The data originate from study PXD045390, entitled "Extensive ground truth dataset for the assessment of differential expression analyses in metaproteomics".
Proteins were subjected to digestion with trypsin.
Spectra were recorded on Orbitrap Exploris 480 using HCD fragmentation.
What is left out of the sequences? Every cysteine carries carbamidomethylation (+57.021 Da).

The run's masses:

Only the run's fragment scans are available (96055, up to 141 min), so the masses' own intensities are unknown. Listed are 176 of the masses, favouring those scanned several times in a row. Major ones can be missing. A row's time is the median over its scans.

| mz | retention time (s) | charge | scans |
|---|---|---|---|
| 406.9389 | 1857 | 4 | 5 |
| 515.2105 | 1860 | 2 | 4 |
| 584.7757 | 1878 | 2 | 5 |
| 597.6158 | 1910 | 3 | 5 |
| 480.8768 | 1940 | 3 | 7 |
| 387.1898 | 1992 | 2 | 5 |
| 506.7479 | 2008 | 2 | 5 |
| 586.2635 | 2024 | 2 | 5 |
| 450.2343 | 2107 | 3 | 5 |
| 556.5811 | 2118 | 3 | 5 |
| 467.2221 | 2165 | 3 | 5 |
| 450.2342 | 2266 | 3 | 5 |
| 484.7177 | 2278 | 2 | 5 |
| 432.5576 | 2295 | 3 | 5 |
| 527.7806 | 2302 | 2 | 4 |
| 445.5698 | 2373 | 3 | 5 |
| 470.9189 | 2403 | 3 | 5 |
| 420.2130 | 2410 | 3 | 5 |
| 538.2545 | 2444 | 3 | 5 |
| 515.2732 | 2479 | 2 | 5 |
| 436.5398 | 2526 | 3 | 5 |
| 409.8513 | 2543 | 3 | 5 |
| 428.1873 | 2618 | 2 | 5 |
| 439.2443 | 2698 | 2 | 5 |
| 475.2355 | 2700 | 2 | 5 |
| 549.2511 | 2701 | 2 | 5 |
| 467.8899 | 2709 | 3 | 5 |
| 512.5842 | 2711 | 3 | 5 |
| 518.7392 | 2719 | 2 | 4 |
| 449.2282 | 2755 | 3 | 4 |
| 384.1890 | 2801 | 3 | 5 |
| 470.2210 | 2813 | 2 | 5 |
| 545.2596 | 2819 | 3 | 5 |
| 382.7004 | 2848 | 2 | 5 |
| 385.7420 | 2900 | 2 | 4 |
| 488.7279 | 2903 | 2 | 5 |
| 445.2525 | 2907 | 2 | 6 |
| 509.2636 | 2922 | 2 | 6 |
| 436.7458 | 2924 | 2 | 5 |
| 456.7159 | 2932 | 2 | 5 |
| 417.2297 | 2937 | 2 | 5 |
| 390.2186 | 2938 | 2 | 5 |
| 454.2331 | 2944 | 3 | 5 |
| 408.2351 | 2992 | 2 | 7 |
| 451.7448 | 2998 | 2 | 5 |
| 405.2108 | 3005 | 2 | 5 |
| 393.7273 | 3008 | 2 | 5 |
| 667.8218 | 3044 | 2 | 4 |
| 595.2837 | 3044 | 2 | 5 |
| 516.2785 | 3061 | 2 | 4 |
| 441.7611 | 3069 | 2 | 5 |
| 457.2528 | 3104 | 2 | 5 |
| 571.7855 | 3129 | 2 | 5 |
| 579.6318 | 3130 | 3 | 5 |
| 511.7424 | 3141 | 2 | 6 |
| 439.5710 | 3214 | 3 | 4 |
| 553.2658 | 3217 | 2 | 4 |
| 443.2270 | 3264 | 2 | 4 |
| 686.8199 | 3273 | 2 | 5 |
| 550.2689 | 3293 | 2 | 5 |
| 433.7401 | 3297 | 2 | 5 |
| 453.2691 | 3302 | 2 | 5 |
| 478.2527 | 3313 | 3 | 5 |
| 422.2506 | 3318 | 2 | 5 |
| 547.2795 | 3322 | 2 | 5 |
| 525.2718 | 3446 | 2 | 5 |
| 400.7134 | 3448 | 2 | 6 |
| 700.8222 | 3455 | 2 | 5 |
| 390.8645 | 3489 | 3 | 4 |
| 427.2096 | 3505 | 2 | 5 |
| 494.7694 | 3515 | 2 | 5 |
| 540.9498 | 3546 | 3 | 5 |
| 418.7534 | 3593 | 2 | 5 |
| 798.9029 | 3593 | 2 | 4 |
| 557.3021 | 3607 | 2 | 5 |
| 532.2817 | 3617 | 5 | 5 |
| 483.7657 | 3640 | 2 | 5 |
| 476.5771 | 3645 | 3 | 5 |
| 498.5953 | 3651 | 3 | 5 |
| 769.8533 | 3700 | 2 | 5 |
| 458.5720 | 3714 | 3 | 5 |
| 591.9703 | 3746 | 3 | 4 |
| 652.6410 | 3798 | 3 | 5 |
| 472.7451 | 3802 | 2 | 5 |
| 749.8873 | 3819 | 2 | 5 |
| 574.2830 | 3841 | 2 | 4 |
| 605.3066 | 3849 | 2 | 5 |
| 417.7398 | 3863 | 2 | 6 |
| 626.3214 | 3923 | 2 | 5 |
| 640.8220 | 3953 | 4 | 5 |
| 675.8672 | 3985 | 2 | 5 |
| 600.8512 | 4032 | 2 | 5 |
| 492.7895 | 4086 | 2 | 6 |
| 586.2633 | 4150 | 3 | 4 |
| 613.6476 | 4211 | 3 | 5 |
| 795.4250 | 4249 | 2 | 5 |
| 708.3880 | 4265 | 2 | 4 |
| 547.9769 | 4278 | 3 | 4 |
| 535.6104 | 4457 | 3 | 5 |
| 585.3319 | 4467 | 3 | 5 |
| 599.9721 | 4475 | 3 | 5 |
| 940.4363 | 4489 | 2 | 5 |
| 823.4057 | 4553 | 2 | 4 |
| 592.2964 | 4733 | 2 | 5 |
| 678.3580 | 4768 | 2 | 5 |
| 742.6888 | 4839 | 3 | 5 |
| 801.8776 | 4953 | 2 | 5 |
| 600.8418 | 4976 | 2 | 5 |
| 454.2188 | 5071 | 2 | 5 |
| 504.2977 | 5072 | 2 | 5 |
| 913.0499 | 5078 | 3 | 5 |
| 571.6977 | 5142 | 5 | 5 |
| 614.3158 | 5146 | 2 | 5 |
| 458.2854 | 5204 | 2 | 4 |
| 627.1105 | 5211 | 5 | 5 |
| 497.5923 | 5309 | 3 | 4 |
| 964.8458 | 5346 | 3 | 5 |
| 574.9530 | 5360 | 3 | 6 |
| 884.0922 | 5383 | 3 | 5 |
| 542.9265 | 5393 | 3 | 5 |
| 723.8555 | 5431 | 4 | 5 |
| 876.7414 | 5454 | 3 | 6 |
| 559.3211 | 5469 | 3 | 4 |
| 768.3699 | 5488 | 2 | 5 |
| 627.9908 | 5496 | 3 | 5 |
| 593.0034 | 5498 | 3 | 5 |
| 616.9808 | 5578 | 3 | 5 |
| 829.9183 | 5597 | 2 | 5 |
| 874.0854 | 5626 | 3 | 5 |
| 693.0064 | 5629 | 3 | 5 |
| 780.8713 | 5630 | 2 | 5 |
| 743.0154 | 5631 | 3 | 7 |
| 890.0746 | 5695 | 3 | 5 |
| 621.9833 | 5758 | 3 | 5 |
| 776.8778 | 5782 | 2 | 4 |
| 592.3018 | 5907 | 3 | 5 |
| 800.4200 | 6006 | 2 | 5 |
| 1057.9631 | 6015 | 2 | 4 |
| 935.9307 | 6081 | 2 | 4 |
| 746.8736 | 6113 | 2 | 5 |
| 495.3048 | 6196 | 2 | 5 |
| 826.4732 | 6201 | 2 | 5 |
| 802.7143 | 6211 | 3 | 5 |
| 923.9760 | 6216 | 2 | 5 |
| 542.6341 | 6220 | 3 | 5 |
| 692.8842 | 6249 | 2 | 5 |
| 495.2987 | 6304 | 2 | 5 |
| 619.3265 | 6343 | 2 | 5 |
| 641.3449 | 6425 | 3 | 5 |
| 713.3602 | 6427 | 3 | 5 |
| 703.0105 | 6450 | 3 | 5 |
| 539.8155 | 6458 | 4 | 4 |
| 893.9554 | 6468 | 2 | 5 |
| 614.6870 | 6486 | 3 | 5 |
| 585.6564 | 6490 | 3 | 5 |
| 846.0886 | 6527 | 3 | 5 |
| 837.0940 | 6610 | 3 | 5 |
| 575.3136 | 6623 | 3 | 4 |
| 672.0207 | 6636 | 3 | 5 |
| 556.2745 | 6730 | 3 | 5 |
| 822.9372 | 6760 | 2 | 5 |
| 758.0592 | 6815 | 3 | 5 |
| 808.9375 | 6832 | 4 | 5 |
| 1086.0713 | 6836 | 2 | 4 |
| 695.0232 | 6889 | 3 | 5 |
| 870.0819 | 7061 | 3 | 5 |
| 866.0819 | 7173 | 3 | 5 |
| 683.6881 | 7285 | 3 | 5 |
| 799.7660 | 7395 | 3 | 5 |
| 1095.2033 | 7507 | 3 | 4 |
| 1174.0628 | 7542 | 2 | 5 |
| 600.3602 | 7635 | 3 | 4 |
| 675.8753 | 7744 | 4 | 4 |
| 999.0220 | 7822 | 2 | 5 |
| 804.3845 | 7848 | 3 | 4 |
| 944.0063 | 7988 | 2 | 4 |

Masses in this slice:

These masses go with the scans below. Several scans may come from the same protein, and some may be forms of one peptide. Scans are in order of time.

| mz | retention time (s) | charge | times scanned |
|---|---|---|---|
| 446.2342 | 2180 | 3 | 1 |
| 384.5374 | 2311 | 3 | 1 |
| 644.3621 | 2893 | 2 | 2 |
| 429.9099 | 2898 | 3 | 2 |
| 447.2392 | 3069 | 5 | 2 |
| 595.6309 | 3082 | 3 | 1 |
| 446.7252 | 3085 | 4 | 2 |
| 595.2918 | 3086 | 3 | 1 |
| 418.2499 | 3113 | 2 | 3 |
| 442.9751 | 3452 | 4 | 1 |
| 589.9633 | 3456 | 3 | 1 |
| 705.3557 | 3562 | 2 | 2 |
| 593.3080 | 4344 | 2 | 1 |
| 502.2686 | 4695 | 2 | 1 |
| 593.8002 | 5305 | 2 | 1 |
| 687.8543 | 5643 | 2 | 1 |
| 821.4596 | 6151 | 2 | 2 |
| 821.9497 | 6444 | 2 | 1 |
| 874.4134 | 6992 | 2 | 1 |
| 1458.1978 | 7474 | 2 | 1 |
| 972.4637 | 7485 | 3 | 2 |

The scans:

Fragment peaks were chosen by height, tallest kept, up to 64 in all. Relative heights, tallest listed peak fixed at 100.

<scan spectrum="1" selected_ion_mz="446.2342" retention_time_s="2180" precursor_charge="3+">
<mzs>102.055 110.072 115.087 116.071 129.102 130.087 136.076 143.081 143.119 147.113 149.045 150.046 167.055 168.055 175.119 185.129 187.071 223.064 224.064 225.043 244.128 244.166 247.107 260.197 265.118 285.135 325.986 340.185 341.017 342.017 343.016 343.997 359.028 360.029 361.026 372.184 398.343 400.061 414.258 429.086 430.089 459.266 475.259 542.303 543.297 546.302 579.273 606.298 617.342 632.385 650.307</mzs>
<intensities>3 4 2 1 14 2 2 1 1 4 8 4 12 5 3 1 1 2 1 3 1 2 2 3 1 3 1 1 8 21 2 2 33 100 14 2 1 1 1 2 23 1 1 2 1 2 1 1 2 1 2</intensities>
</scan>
Assigned peaks: none made
Best hit: unidentified

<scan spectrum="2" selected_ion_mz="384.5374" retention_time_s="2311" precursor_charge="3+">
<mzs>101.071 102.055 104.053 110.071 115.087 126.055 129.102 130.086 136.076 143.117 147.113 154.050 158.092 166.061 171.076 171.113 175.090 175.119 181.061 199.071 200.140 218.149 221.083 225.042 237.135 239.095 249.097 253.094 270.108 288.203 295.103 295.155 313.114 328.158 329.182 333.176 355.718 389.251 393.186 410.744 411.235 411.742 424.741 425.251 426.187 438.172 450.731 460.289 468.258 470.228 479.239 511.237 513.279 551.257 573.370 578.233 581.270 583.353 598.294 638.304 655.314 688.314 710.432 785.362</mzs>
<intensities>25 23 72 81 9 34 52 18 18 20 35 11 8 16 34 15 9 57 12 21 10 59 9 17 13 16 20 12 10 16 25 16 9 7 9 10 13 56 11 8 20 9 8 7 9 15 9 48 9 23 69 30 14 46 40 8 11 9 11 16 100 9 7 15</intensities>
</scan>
Assigned peaks: none made
Best hit: unassigned

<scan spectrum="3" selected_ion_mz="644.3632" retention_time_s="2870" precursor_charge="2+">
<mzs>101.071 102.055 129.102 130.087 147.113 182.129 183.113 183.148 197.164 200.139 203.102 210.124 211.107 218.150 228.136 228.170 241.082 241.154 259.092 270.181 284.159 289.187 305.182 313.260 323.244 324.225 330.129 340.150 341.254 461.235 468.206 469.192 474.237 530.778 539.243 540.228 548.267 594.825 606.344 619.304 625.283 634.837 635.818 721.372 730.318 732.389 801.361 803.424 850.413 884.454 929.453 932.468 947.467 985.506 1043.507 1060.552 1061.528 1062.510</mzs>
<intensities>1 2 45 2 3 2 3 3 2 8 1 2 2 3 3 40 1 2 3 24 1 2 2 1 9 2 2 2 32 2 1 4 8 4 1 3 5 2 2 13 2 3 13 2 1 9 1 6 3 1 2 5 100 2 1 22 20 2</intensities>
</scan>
Assigned peaks: 947.467: y9, 129.102: y1-H2O, 228.170: b2, 341.254: b3, 1060.552: y10, 323.244: b3-H2O, 200.139: y2-H2O, 474.237: y9^2, 530.778: y10^2, 147.113: y1, 218.150: y2, 850.413: y8, 606.344: y6, 324.225: b3-NH3, 721.372: y7, 594.825: y11^2, 929.453: y9-H2O, 305.182: y3, 102.055: immonium E, 130.087: y1-NH3, 313.260: a3, 203.102: internal TT
Best hit: VKIPEDTTVSAK (firm, 99%)

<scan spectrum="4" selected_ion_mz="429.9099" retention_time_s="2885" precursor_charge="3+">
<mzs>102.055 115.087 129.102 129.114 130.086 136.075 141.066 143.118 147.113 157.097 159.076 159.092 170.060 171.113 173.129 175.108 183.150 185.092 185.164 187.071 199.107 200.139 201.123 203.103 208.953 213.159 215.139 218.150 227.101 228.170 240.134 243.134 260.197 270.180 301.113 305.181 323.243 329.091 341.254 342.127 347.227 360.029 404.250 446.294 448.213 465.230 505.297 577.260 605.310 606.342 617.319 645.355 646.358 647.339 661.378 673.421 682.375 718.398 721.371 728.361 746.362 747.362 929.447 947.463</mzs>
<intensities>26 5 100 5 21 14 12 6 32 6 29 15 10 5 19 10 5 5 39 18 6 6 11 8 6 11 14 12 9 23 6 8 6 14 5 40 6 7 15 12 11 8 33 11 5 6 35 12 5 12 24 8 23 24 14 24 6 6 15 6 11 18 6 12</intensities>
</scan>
Same neutral mass as scan 3, at another charge and at about the same time. Shared peaks include scan 3's b2, b3, y1, y2, y3, y6, y7 and y9.
Assigned peaks: 129.102: y1-H2O, 305.181: y3, 505.297: y5, 404.250: y4, 147.113: y1, 102.055: immonium E, 228.170: b2, 130.086: y1-NH3, 341.254: b3, 721.371: y7, 947.463: y9, 606.342: y6, 218.150: y2, 342.127: internal PED, 201.123: y2-NH3, 682.375: b6, 200.139: y2-H2O, 929.447: y9-H2O, 323.243: b3-H2O, 465.230: y9-H2O^2
Best hit: VKIPEDTTVSAK (firm, 99%)
Probable second peptide in the scan: GENLVTVK (2+), giving 187.071: b2, 301.113: b3, 347.227: y3, 446.294: y4, 673.421: y6

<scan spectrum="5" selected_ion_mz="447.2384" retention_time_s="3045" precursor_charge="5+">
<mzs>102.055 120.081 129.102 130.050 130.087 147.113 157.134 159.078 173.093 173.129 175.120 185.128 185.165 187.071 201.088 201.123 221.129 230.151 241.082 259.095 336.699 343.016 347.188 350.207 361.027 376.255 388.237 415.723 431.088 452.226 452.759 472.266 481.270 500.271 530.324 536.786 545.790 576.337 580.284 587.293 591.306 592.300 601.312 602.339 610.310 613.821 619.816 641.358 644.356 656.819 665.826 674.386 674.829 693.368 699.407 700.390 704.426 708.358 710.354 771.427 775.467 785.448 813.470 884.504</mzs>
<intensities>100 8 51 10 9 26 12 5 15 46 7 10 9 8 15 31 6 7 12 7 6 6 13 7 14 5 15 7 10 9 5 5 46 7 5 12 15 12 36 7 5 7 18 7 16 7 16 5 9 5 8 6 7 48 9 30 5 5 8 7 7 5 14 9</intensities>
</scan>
Assigned peaks: none made
Best hit: no peptide assigned

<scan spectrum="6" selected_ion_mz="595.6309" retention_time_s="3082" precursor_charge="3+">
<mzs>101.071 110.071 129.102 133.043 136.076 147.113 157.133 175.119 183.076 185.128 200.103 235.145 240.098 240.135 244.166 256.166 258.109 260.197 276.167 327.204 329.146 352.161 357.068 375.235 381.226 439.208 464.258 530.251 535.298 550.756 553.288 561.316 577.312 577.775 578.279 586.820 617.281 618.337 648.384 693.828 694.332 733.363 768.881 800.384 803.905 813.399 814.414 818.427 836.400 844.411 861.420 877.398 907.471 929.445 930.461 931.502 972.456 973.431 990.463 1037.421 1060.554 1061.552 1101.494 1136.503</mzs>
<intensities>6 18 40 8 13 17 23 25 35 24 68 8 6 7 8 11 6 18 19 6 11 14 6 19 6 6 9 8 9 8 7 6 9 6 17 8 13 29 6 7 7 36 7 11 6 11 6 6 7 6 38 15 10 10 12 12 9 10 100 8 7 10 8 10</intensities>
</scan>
Assigned peaks: 175.119: y1, 185.128: b2, 157.133: a2, 110.071: immonium H, 877.398: y7, 617.281: y5, 136.076: immonium Y, 800.384: y14^2, 256.166: b3, 813.399: y7-CH4SO, 1136.503: y9, 973.431: y8-CH4SO, 907.471: b9, 535.298: b6, 1037.421: y8, 133.043: immonium C(cam), 530.251: y4, 553.288: y5-CH4SO, 694.332: y11^2 iso1, 693.828: y11^2, 327.204: b4, 439.208: y7^2, 648.384: b7
Best hit: LAAAAHIVCPYSHAM(ox)R picked at isotope +1 (firm, 99%)

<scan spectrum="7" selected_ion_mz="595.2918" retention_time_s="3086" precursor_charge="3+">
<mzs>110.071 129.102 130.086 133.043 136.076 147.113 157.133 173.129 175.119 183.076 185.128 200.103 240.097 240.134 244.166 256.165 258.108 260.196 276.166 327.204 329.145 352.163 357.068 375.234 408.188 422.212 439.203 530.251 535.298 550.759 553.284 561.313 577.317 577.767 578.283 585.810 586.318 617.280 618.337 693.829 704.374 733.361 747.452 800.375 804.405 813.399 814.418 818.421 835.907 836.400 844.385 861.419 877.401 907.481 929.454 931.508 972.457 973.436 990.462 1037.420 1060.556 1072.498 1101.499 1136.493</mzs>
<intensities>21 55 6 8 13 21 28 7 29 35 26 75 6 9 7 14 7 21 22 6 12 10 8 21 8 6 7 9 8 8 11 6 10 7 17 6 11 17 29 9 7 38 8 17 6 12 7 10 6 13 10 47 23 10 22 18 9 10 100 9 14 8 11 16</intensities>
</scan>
Assigned peaks: 175.119: y1, 157.133: a2, 185.128: b2, 877.401: y7, 110.071: immonium H, 617.280: y5, 800.375: y14^2, 1136.493: y9, 256.165: b3, 136.076: immonium Y, 813.399: y7-CH4SO, 553.284: y5-CH4SO, 973.436: y8-CH4SO, 907.481: b9, 1037.420: y8, 530.251: y4, 693.829: y11^2, 1072.498: y9-CH4SO, 535.298: b6, 747.452: b8, 133.043: immonium C(cam), 439.203: y7^2, 327.204: b4, 835.907: y15^2
Best hit: LAAAAHIVCPYSHAM(ox)R (good, 90%)
Probable second peptide in the scan: AQEQDGWVTR (2+), giving 200.103: b2, 276.166: y2, 329.145: b3, 375.234: y3, 561.313: y4, 618.337: y5, 733.361: y6, 861.419: y7, 990.462: y8

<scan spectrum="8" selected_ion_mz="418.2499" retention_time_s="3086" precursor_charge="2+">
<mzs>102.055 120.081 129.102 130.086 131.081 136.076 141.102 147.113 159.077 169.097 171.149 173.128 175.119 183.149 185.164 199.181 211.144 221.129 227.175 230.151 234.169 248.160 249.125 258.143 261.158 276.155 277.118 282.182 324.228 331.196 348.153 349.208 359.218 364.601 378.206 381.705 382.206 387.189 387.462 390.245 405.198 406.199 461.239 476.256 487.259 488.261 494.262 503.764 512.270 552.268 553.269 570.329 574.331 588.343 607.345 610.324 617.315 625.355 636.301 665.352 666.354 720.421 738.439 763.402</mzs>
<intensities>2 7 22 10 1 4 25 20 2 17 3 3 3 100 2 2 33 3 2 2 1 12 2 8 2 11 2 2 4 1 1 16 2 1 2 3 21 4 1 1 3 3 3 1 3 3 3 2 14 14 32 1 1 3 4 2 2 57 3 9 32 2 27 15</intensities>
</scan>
Assigned peaks: 183.149: a2, 625.355: y5, 211.144: b2, 738.439: y6, 129.102: y1-H2O, 147.113: y1, 349.208: y3, 512.270: y4, 248.160: y2, 130.086: y1-NH3, 324.228: b3, 136.076: immonium Y, 607.345: y5-H2O, 494.262: y4-H2O, 588.343: b5, 230.151: y2-H2O, 199.181: internal IL-CO, 227.175: internal IL, 570.329: b5-H2O, 331.196: y3-H2O
Best hit: PILYTTK (firm, 99%)
Probable second peptide in the scan: APIFEEK (2+), giving 169.097: b2, 276.155: y2, 282.182: b3, 405.198: y3, 552.268: y4, 665.352: y5

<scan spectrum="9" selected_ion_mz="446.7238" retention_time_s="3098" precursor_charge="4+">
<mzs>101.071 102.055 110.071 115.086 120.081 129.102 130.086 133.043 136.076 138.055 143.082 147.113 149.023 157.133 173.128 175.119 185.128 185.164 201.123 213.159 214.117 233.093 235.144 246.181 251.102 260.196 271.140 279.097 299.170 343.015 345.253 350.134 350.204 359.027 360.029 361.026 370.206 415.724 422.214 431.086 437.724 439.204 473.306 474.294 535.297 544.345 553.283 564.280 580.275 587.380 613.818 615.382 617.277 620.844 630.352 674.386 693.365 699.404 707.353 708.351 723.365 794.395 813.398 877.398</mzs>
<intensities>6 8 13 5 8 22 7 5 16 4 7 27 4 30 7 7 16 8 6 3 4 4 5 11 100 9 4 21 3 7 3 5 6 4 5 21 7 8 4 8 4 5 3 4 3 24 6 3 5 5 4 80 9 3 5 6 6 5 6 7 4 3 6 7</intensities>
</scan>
The same neutral mass as scan 7, at another charge and at about the same time. Shared peaks include scan 7's b2, b6, y1, y5, y7 and y7^2.
Assigned peaks: 157.133: a2, 136.076: immonium Y, 185.128: b2, 110.071: immonium H, 617.277: y5, 877.398: y7, 175.119: y1, 553.283: y5-CH4SO, 813.398: y7-CH4SO, 133.043: immonium C(cam), 439.204: y7^2, 535.297: b6
Best hit: LAAAAHIVCPYSHAM(ox)R (good, 90%)
Probable second peptide in the scan: DYAAQVVK (2+), giving 147.113: y1, 246.181: y2, 279.097: b2, 350.134: b3, 473.306: y4, 544.345: y5, 615.382: y6

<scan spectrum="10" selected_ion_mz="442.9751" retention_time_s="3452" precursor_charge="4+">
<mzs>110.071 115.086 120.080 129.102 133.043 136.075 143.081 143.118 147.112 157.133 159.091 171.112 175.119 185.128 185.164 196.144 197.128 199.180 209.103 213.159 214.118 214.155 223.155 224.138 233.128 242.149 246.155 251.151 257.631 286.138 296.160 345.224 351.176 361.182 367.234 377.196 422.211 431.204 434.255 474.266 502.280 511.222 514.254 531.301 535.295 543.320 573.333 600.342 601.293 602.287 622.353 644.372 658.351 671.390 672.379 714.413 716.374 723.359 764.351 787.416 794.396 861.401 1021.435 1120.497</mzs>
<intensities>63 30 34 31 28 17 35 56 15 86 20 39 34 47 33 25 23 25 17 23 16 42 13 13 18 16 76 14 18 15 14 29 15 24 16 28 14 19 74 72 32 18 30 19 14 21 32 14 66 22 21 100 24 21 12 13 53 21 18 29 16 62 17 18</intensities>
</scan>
Assigned peaks: 157.133: a2, 601.293: y5, 110.071: immonium H, 861.401: y7, 185.128: b2, 175.119: y1, 514.254: y4, 133.043: immonium C(cam), 377.196: y3, 431.204: y7^2, 257.631: y4^2, 511.222: y8^2, 1120.497: y9, 764.351: y6, 1021.435: y8, 136.075: immonium Y, 214.118: internal AAA, 351.176: internal AAAH, 535.295: b6
Best hit: LAAAAHIVCPYSHAMR picked at isotope +1 (firm, 99%)

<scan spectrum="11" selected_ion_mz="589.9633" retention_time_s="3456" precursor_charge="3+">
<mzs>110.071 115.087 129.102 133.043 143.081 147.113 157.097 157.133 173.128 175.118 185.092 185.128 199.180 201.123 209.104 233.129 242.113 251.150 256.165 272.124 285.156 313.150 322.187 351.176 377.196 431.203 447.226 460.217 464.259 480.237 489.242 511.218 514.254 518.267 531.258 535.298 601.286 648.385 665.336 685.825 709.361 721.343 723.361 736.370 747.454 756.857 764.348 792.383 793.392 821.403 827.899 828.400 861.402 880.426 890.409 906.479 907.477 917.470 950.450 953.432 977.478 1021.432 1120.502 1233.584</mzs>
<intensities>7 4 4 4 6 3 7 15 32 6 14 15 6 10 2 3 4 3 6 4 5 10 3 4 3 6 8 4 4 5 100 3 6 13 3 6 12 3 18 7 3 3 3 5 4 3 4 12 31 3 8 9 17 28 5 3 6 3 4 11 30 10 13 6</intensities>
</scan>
Compared with scan 7, this peptide measures about 15.99 Da lighter. Recurring here: that scan's b2, b3, b6, b8, b9 and y1. Moved by the same mass, divided by the ion's charge: scan 7's y4 to 514.254, y5 to 601.286, y7 to 861.402, y7^2 to 431.203, y8 to 1021.432.
Assigned peaks: 861.402: y7, 157.133: a2, 185.128: b2, 1120.502: y9, 792.383: y14^2, 601.286: y5, 1021.432: y8, 828.400: y15^2 iso1, 827.899: y15^2, 110.071: immonium H, 685.825: y11^2, 514.254: y4, 907.477: b9, 535.298: b6, 175.118: y1, 1233.584: y10, 256.165: b3, 431.203: y7^2, 285.156: internal AAAA, 747.454: b8, 133.043: immonium C(cam), 764.348: y6, 351.176: internal AAAH, 511.218: y8^2, 721.343: y12^2, 377.196: y3, 322.187: internal AHI, 756.857: y13^2, 648.385: b7
Best hit: LAAAAHIVCPYSHAMR (firm, 99%)
Probable second peptide in the scan: SLPSGAFASQGR (2+), giving 201.123: b2, 518.267: y5, 665.336: y6, 736.370: y7, 793.392: y8, 880.426: y9, 977.478: y10

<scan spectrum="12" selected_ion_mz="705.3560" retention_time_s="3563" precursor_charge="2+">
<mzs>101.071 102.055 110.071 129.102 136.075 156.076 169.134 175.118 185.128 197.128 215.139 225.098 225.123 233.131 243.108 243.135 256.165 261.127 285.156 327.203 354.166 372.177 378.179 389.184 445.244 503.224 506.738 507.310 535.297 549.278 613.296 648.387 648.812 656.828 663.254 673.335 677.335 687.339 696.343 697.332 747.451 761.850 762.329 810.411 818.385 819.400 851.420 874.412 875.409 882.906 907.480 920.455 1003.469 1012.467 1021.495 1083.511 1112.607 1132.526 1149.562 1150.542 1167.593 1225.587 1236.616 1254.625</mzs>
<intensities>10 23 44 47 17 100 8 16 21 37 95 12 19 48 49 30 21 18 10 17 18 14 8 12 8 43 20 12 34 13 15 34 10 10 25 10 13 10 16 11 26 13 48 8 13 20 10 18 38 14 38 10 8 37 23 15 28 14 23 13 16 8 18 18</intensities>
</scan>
Relative to scan 11, the neutral mass is about 358.17 Da lighter. Shared peaks include scan 11's b2, b3, b6, b7, b8 and b9. Shifted by that mass: scan 11's y5 to 243.108 (y2 here), y7 to 503.224 (y4 here), y8 to 663.254 (y5 here), y9 to 762.329 (y6 here), y10 to 875.409 (y7 here).
Assigned peaks: 156.076: y1, 243.108: y2, 762.329: y6, 110.071: immonium H, 503.224: y4, 907.480: b9, 875.409: y7, 1012.467: y8, 535.297: b6, 648.387: b7, 747.451: b8, 663.254: y5, 256.165: b3, 185.128: b2, 506.738: y8^2, 1236.616: b12-H2O, 1254.625: b12, 136.075: immonium Y, 327.203: b4, 1167.593: b11, 696.343: precursor-H2O^2, 613.296: y11^2, 1083.511: y9, 225.098: y2-H2O, 648.812: y12^2, 285.156: internal AAAA, 445.244: b9-H2O^2, 1225.587: y11
Best hit: LAAAAHIVCPYSH (firm, 99%)

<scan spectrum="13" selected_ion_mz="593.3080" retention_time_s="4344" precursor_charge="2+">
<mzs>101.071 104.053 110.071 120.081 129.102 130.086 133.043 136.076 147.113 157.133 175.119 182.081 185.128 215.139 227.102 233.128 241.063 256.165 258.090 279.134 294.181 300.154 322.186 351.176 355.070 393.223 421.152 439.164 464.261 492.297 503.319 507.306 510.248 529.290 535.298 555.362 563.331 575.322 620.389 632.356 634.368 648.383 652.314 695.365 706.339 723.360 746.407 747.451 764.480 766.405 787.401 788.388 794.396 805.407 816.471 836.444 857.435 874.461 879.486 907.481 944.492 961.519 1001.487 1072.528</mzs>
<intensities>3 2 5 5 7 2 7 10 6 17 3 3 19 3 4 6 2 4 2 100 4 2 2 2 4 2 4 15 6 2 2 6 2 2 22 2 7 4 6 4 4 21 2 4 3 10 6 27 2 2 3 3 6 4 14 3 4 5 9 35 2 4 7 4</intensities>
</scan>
Relative to scan 12, the neutral mass is about 224.10 Da lighter. The peaks in common include scan 12's b2, b3, b6, b7, b8 and b9. Shifted by that mass: that scan's y4 to 279.134 (y2 here), y5 to 439.164 (y3 here), y11 to 1001.487 (y9 here).
Assigned peaks: 279.134: y2, 907.481: b9, 747.451: b8, 535.298: b6, 648.383: b7, 185.128: b2, 157.133: a2, 439.164: y3, 136.076: immonium Y, 879.486: a9, 1001.487: y9, 133.043: immonium C(cam), 507.306: a6, 620.389: a7, 110.071: immonium H, 256.165: b3, 421.152: y3-H2O, 1072.528: y10, 182.081: y1, 351.176: internal AAAH, 510.248: internal HIVC, 393.223: internal AAHI, 258.090: internal CP, 322.186: internal AHI
Best hit: LAAAAHIVCPY (firm, 99%)

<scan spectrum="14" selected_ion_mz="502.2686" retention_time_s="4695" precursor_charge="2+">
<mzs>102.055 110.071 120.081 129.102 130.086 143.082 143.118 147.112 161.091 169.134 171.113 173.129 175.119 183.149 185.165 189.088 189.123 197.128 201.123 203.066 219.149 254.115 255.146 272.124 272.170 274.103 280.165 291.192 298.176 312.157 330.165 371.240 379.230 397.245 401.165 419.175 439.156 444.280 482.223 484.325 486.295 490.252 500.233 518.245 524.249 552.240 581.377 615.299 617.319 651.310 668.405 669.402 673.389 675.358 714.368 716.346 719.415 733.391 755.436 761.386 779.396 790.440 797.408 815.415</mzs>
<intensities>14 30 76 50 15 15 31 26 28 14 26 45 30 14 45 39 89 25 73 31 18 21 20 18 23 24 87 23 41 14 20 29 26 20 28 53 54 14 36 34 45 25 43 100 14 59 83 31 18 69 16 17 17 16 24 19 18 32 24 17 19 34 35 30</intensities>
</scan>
Assigned peaks: 518.245: b5, 189.123: y2, 280.165: internal PVT-H2O, 419.175: b4, 486.295: y5, 500.233: b5-H2O, 298.176: internal PVT, 189.088: b2, 797.408: b8-H2O, 615.299: b6, 815.415: b8, 161.091: a2, 401.165: b4-H2O, 171.113: y2-H2O, 490.252: a5, 714.368: b7, 330.165: internal TEV, 397.245: internal VPVT, 272.124: b3-H2O, 102.055: immonium E, 312.157: internal TEV-H2O
Best hit: TSTEVPVTVA (firm, 99%)

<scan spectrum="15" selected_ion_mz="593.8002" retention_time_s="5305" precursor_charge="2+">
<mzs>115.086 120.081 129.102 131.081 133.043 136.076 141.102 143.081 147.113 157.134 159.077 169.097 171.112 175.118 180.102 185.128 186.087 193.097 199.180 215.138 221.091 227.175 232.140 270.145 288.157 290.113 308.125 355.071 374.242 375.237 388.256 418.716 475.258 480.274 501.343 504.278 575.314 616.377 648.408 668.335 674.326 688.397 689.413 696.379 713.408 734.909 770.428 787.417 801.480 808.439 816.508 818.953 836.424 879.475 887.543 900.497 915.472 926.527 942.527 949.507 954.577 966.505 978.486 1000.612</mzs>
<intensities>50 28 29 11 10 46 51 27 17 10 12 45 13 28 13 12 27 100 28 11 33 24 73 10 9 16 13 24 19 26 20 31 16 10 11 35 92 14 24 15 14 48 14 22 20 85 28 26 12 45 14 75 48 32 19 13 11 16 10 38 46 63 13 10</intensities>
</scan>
Assigned peaks: 193.097: a2, 966.505: y9, 136.076: immonium Y, 808.439: y7, 221.091: b2, 879.475: y8, 129.102: y1-H2O, 120.081: immonium F, 648.408: y6, 388.256: y4, 147.113: y1, 290.113: b3-H2O, 308.125: b3, 501.343: y5, 133.043: immonium C(cam)
Best hit: GYSACFLGALK (firm, 99%)

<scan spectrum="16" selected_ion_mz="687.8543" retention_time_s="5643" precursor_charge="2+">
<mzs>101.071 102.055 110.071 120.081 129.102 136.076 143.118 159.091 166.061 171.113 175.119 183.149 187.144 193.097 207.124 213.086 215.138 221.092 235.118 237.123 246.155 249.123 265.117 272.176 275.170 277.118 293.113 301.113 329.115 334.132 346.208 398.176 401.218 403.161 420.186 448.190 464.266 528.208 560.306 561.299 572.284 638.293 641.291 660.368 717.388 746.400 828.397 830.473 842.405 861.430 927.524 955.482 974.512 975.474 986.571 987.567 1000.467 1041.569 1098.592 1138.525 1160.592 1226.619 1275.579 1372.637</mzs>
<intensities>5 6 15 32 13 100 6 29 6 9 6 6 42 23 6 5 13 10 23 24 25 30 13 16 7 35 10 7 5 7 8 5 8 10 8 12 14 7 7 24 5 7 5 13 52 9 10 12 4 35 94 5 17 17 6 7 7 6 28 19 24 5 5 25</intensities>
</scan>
Assigned peaks: 927.524: y9, 717.388: y7, 277.118: b2, 120.081: immonium F, 249.123: a2, 1098.592: y11, 246.155: y2, 561.299: y5, 464.266: y9^2, 660.368: y6, 830.473: y8, 301.113: internal EGN, 528.208: b5-NH3, 102.055: immonium E, 1041.569: y10, 175.119: y1, 641.291: b6-NH3
Best hit: FEGNPLGVISDAR (firm, 99%)

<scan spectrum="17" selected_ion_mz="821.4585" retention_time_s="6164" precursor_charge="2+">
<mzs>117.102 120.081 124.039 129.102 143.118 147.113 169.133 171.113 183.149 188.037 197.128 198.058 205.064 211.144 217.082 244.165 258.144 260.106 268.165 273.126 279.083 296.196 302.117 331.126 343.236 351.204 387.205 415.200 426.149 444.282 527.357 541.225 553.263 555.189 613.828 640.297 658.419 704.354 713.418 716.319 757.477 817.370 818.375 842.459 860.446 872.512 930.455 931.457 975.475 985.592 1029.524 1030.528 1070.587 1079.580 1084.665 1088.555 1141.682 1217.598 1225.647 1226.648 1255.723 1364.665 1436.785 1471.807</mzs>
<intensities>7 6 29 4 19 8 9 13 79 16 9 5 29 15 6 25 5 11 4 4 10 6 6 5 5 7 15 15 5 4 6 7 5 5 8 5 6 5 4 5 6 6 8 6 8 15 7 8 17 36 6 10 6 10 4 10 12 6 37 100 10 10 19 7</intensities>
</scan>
Assigned peaks: 985.592: y9, 244.165: y2, 143.118: a2, 872.512: y8, 171.113: b2, 1141.682: y11, 1255.723: y12, 147.113: y1, 541.225: b6-NH3, 1471.807: y14, 658.419: y6, 757.477: y7, 258.144: b3, 343.236: y3, 640.297: b7-NH3, 331.126: internal SEN, 1084.665: y10, 129.102: y1-H2O, 444.282: y4
Best hit: AVSENGVLDVTLTVPK (firm, 99%)
Probable second peptide in the scan: GM(ox)PIPVVITYYQDK (2+), giving 205.064: b2, 302.117: b3, 415.200: b4, 553.263: y4, 817.370: y6, 930.455: y7, 1029.524: y8, 1225.647: y10

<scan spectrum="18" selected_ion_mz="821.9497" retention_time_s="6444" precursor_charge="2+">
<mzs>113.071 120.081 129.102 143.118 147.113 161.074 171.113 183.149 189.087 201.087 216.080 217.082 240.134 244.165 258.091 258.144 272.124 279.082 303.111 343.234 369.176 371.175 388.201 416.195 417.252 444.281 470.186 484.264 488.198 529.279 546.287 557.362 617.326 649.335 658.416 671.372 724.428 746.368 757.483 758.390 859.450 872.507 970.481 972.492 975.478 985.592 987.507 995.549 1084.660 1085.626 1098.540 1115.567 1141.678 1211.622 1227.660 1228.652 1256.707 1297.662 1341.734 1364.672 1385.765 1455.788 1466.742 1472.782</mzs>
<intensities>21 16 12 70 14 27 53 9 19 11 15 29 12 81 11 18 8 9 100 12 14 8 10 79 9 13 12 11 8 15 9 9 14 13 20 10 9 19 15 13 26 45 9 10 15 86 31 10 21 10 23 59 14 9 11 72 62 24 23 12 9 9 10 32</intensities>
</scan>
Compared with scan 17, this peptide measures about 0.98 Da heavier. The peaks in common include that scan's y3, y4, y6, y7, y8, y9, y10 and y11. Shifted by that mass: scan 17's y12 to 1256.707, y14 to 1472.782.
Assigned peaks: 985.592: y9, 244.165: y2, 143.118: a2, 1256.707: y12, 171.113: b2, 872.507: y8, 1472.782: y14, 217.082: internal SE, 1084.660: y10, 658.416: y6, 189.087: internal SE-CO, 258.144: b3, 757.483: y7, 147.113: y1, 1141.678: y11, 369.176: b4-H2O, 444.281: y4, 240.134: b3-H2O, 343.234: y3, 129.102: y1-H2O, 557.362: y5, 272.124: internal N(deam)GV
Best hit: AVSEN(deam)GVLDVTLTVPK (firm, 99%)

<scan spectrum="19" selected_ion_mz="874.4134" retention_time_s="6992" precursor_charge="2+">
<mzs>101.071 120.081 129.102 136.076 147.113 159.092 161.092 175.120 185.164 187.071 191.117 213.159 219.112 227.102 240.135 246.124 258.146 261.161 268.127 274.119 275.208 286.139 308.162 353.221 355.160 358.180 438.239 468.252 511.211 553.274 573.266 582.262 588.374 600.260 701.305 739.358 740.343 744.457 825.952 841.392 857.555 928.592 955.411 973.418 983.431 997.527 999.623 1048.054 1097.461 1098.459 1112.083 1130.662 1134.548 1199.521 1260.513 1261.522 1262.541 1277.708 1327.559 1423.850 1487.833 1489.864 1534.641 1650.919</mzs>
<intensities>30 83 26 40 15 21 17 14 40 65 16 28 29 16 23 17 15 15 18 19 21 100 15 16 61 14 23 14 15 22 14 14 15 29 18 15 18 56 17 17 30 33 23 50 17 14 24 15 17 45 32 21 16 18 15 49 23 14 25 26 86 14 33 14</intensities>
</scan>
Assigned peaks: 120.081: immonium F, 973.418: b11, 101.071: immonium Q, 600.260: b7, 1327.559: b14, 955.411: b11-H2O, 701.305: b8, 1199.521: b13, 161.092: y2, 511.211: b6-H2O, 308.162: y3
Best hit: ELGGDGATGTNPEQLFAA (good, 90%)

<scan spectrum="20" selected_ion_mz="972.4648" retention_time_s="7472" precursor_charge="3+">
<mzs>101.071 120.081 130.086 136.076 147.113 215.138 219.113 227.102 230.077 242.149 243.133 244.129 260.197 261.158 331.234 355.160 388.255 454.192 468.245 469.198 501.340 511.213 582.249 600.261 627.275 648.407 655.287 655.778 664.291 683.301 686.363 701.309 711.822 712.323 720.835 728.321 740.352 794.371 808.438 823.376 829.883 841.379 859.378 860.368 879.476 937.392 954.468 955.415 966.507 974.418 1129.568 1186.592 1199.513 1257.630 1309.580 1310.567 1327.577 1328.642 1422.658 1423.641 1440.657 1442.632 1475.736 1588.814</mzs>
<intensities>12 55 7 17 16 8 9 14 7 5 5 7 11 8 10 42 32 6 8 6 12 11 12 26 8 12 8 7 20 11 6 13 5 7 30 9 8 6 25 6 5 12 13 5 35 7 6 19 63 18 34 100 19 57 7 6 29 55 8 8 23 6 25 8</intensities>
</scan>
Against scan 19, the neutral mass is about 1167.56 Da heavier. Shared peaks include that scan's b7, b8, b13 and b14. Shifted by that mass: scan 19's y3 to 1475.736 (y14 here).
Assigned peaks: 1186.592: y11, 966.507: y9, 1257.630: y12, 120.081: immonium F, 355.160: internal PEQ, 879.476: y8, 1129.568: y10, 388.255: y4, 1327.577: b14, 600.261: b7, 808.438: y7, 1475.736: y14, 1440.657: b15, 1199.513: b13, 955.415: b11-H2O, 136.076: immonium Y, 147.113: y1, 227.102: internal PE, 859.378: b10, 701.309: b8, 582.249: b7-H2O, 648.407: y6, 501.340: y5, 101.071: immonium Q, 683.301: b8-H2O, 260.197: y2, 511.213: b6-H2O, 331.234: y3, 219.113: internal FA, 1422.658: b15-H2O, 215.138: a2, 1423.641: b15-NH3, 1588.814: y15, 261.158: internal LF, 468.245: internal PEQL, 130.086: y1-NH3, 230.077: internal GGD, 454.192: b5-H2O, 243.133: b2, 242.149: internal QL
Best hit: ELGGDGATGTNPEQLFAAGYSACFLGALK (firm, 99%)

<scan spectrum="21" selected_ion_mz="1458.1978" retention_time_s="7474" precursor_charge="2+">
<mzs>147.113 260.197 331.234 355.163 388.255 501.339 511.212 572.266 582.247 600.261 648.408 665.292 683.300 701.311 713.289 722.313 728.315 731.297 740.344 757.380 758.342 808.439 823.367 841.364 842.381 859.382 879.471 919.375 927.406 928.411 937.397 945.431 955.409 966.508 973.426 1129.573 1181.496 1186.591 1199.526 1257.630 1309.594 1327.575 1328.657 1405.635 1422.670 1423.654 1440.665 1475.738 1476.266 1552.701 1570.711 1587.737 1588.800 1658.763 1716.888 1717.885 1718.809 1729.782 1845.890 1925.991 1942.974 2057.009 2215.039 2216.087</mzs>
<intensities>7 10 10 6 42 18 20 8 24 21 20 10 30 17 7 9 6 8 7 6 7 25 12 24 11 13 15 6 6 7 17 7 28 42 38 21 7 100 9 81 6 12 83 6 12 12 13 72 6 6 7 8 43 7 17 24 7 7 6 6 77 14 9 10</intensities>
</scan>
Same neutral mass as scan 20, in a different charge state and at about the same time. Shared peaks include that scan's y7, y8, y9, y10, y11, y12, y14 and y15.
Assigned peaks: 1186.591: y11, 1328.657: y13, 1257.630: y12, 1942.974: y18, 1475.738: y14, 1588.800: y15, 966.508: y9, 388.255: y4, 973.426: b11, 683.300: b8-H2O, 955.409: b11-H2O, 808.439: y7, 841.364: b10-H2O, 1717.885: y16 iso1, 582.247: b7-H2O, 1129.573: y10, 600.261: b7, 511.212: b6-H2O, 648.408: y6, 501.339: y5, 701.311: b8, 1716.888: y16, 879.471: y8, 2057.009: y19, 859.382: b10, 1440.665: b15, 1327.575: b14, 331.234: y3, 260.197: y2, 1199.526: b13, 1587.737: b16, 572.266: a7, 1570.711: b16-NH3, 1729.782: b18, 758.342: b9, 945.431: a11, 1658.763: b17, 1181.496: b13-H2O, 147.113: y1, 355.163: internal PEQ
Best hit: ELGGDGATGTNPEQLFAAGYSACFLGALK (firm, 99%)

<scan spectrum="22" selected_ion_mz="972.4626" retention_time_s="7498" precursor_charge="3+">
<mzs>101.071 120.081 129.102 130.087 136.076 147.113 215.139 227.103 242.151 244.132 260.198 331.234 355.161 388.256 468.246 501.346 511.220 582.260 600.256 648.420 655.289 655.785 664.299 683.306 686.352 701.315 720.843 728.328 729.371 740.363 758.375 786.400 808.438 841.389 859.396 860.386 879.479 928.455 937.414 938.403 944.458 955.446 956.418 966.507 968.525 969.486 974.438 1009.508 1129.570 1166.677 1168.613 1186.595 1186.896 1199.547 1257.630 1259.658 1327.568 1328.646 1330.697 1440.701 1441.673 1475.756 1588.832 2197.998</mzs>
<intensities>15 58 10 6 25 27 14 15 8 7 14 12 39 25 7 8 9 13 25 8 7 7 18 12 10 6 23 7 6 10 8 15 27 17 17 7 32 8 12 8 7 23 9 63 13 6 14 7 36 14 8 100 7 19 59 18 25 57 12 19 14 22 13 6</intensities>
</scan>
Same precursor as scan 20 and at about the same time. Recurring here: that scan's y7, y8, y9, y10, y11, y12, y14 and y15.
Assigned peaks: 1186.595: y11, 966.507: y9, 1257.630: y12, 120.081: immonium F, 1328.646: y13, 355.161: internal PEQ, 1129.570: y10, 879.479: y8, 147.113: y1, 808.438: y7, 388.256: y4, 600.256: b7, 1327.568: b14, 136.076: immonium Y, 1475.756: y14, 859.396: b10, 786.400: y15-NH3^2, 227.103: internal PE, 101.071: immonium Q, 260.198: y2, 215.139: a2, 1588.832: y15, 582.260: b7-H2O, 683.306: b8-H2O, 331.234: y3, 686.352: internal PEQLFA, 129.102: y1-H2O, 511.220: b6-H2O, 648.420: y6, 501.346: y5, 242.151: internal QL, 468.246: internal PEQL, 130.087: y1-NH3, 701.315: b8, 729.371: y14-H2O^2
Best hit: ELGGDGATGTNPEQLFAAGYSACFLGALK (firm, 99%)

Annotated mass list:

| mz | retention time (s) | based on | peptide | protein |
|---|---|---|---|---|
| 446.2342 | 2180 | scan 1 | unknown | - |
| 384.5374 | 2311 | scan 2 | unknown | - |
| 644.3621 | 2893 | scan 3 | VKIPEDTTVSAK | OsmC-like organic hydroperoxide resistance protein (Q1MJR1) |
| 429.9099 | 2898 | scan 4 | VKIPEDTTVSAK | OsmC-like organic hydroperoxide resistance protein (Q1MJR1) |
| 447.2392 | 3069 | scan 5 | unknown | - |
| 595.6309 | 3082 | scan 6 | LAAAAHIVCPYSHAM(ox)R picked at isotope +1 | OsmC-like organic hydroperoxide resistance protein (Q1MJR1) |
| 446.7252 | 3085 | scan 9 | LAAAAHIVCPYSHAM(ox)R | OsmC-like organic hydroperoxide resistance protein (Q1MJR1) |
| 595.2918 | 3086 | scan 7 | LAAAAHIVCPYSHAM(ox)R | OsmC-like organic hydroperoxide resistance protein (Q1MJR1) |
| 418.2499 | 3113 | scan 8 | PILYTTK | OsmC-like organic hydroperoxide resistance protein (Q1MJR1) |
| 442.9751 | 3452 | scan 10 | LAAAAHIVCPYSHAMR picked at isotope +1 | OsmC-like organic hydroperoxide resistance protein (Q1MJR1) |
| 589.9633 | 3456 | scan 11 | LAAAAHIVCPYSHAMR | OsmC-like organic hydroperoxide resistance protein (Q1MJR1) |
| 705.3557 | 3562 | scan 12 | LAAAAHIVCPYSH | OsmC-like organic hydroperoxide resistance protein (Q1MJR1) |
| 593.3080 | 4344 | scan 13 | LAAAAHIVCPY | OsmC-like organic hydroperoxide resistance protein (Q1MJR1) |
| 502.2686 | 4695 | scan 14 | TSTEVPVTVA | OsmC-like organic hydroperoxide resistance protein (Q1MJR1) |
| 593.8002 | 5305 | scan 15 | GYSACFLGALK | OsmC-like organic hydroperoxide resistance protein (Q1MJR1) |
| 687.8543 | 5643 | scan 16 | FEGNPLGVISDAR | Phenazine biosynthesis protein (Q1MC29) |
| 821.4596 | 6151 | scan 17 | AVSENGVLDVTLTVPK | OsmC-like organic hydroperoxide resistance protein (Q1MJR1) |
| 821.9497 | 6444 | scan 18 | AVSEN(deam)GVLDVTLTVPK | OsmC-like organic hydroperoxide resistance protein (Q1MJR1) |
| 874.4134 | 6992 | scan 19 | ELGGDGATGTNPEQLFAA | OsmC-like organic hydroperoxide resistance protein (Q1MJR1) |
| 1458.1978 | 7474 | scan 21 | ELGGDGATGTNPEQLFAAGYSACFLGALK | OsmC-like organic hydroperoxide resistance protein (Q1MJR1) |
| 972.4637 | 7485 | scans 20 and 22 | ELGGDGATGTNPEQLFAAGYSACFLGALK | OsmC-like organic hydroperoxide resistance protein (Q1MJR1) |

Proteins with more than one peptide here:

- Scans 3, 4, 6, 7, 8, 9, 10, 11, 12, 13, 14, 15, 17, 18, 19, 20, 21 and 22: 10 peptides of OsmC-like organic hydroperoxide resistance protein (RL1302, Q1MJR1, Rhizobium johnstonii). These scans cover residues 2-8, 19-63, 71-82 and 115-140 of its 140 residues.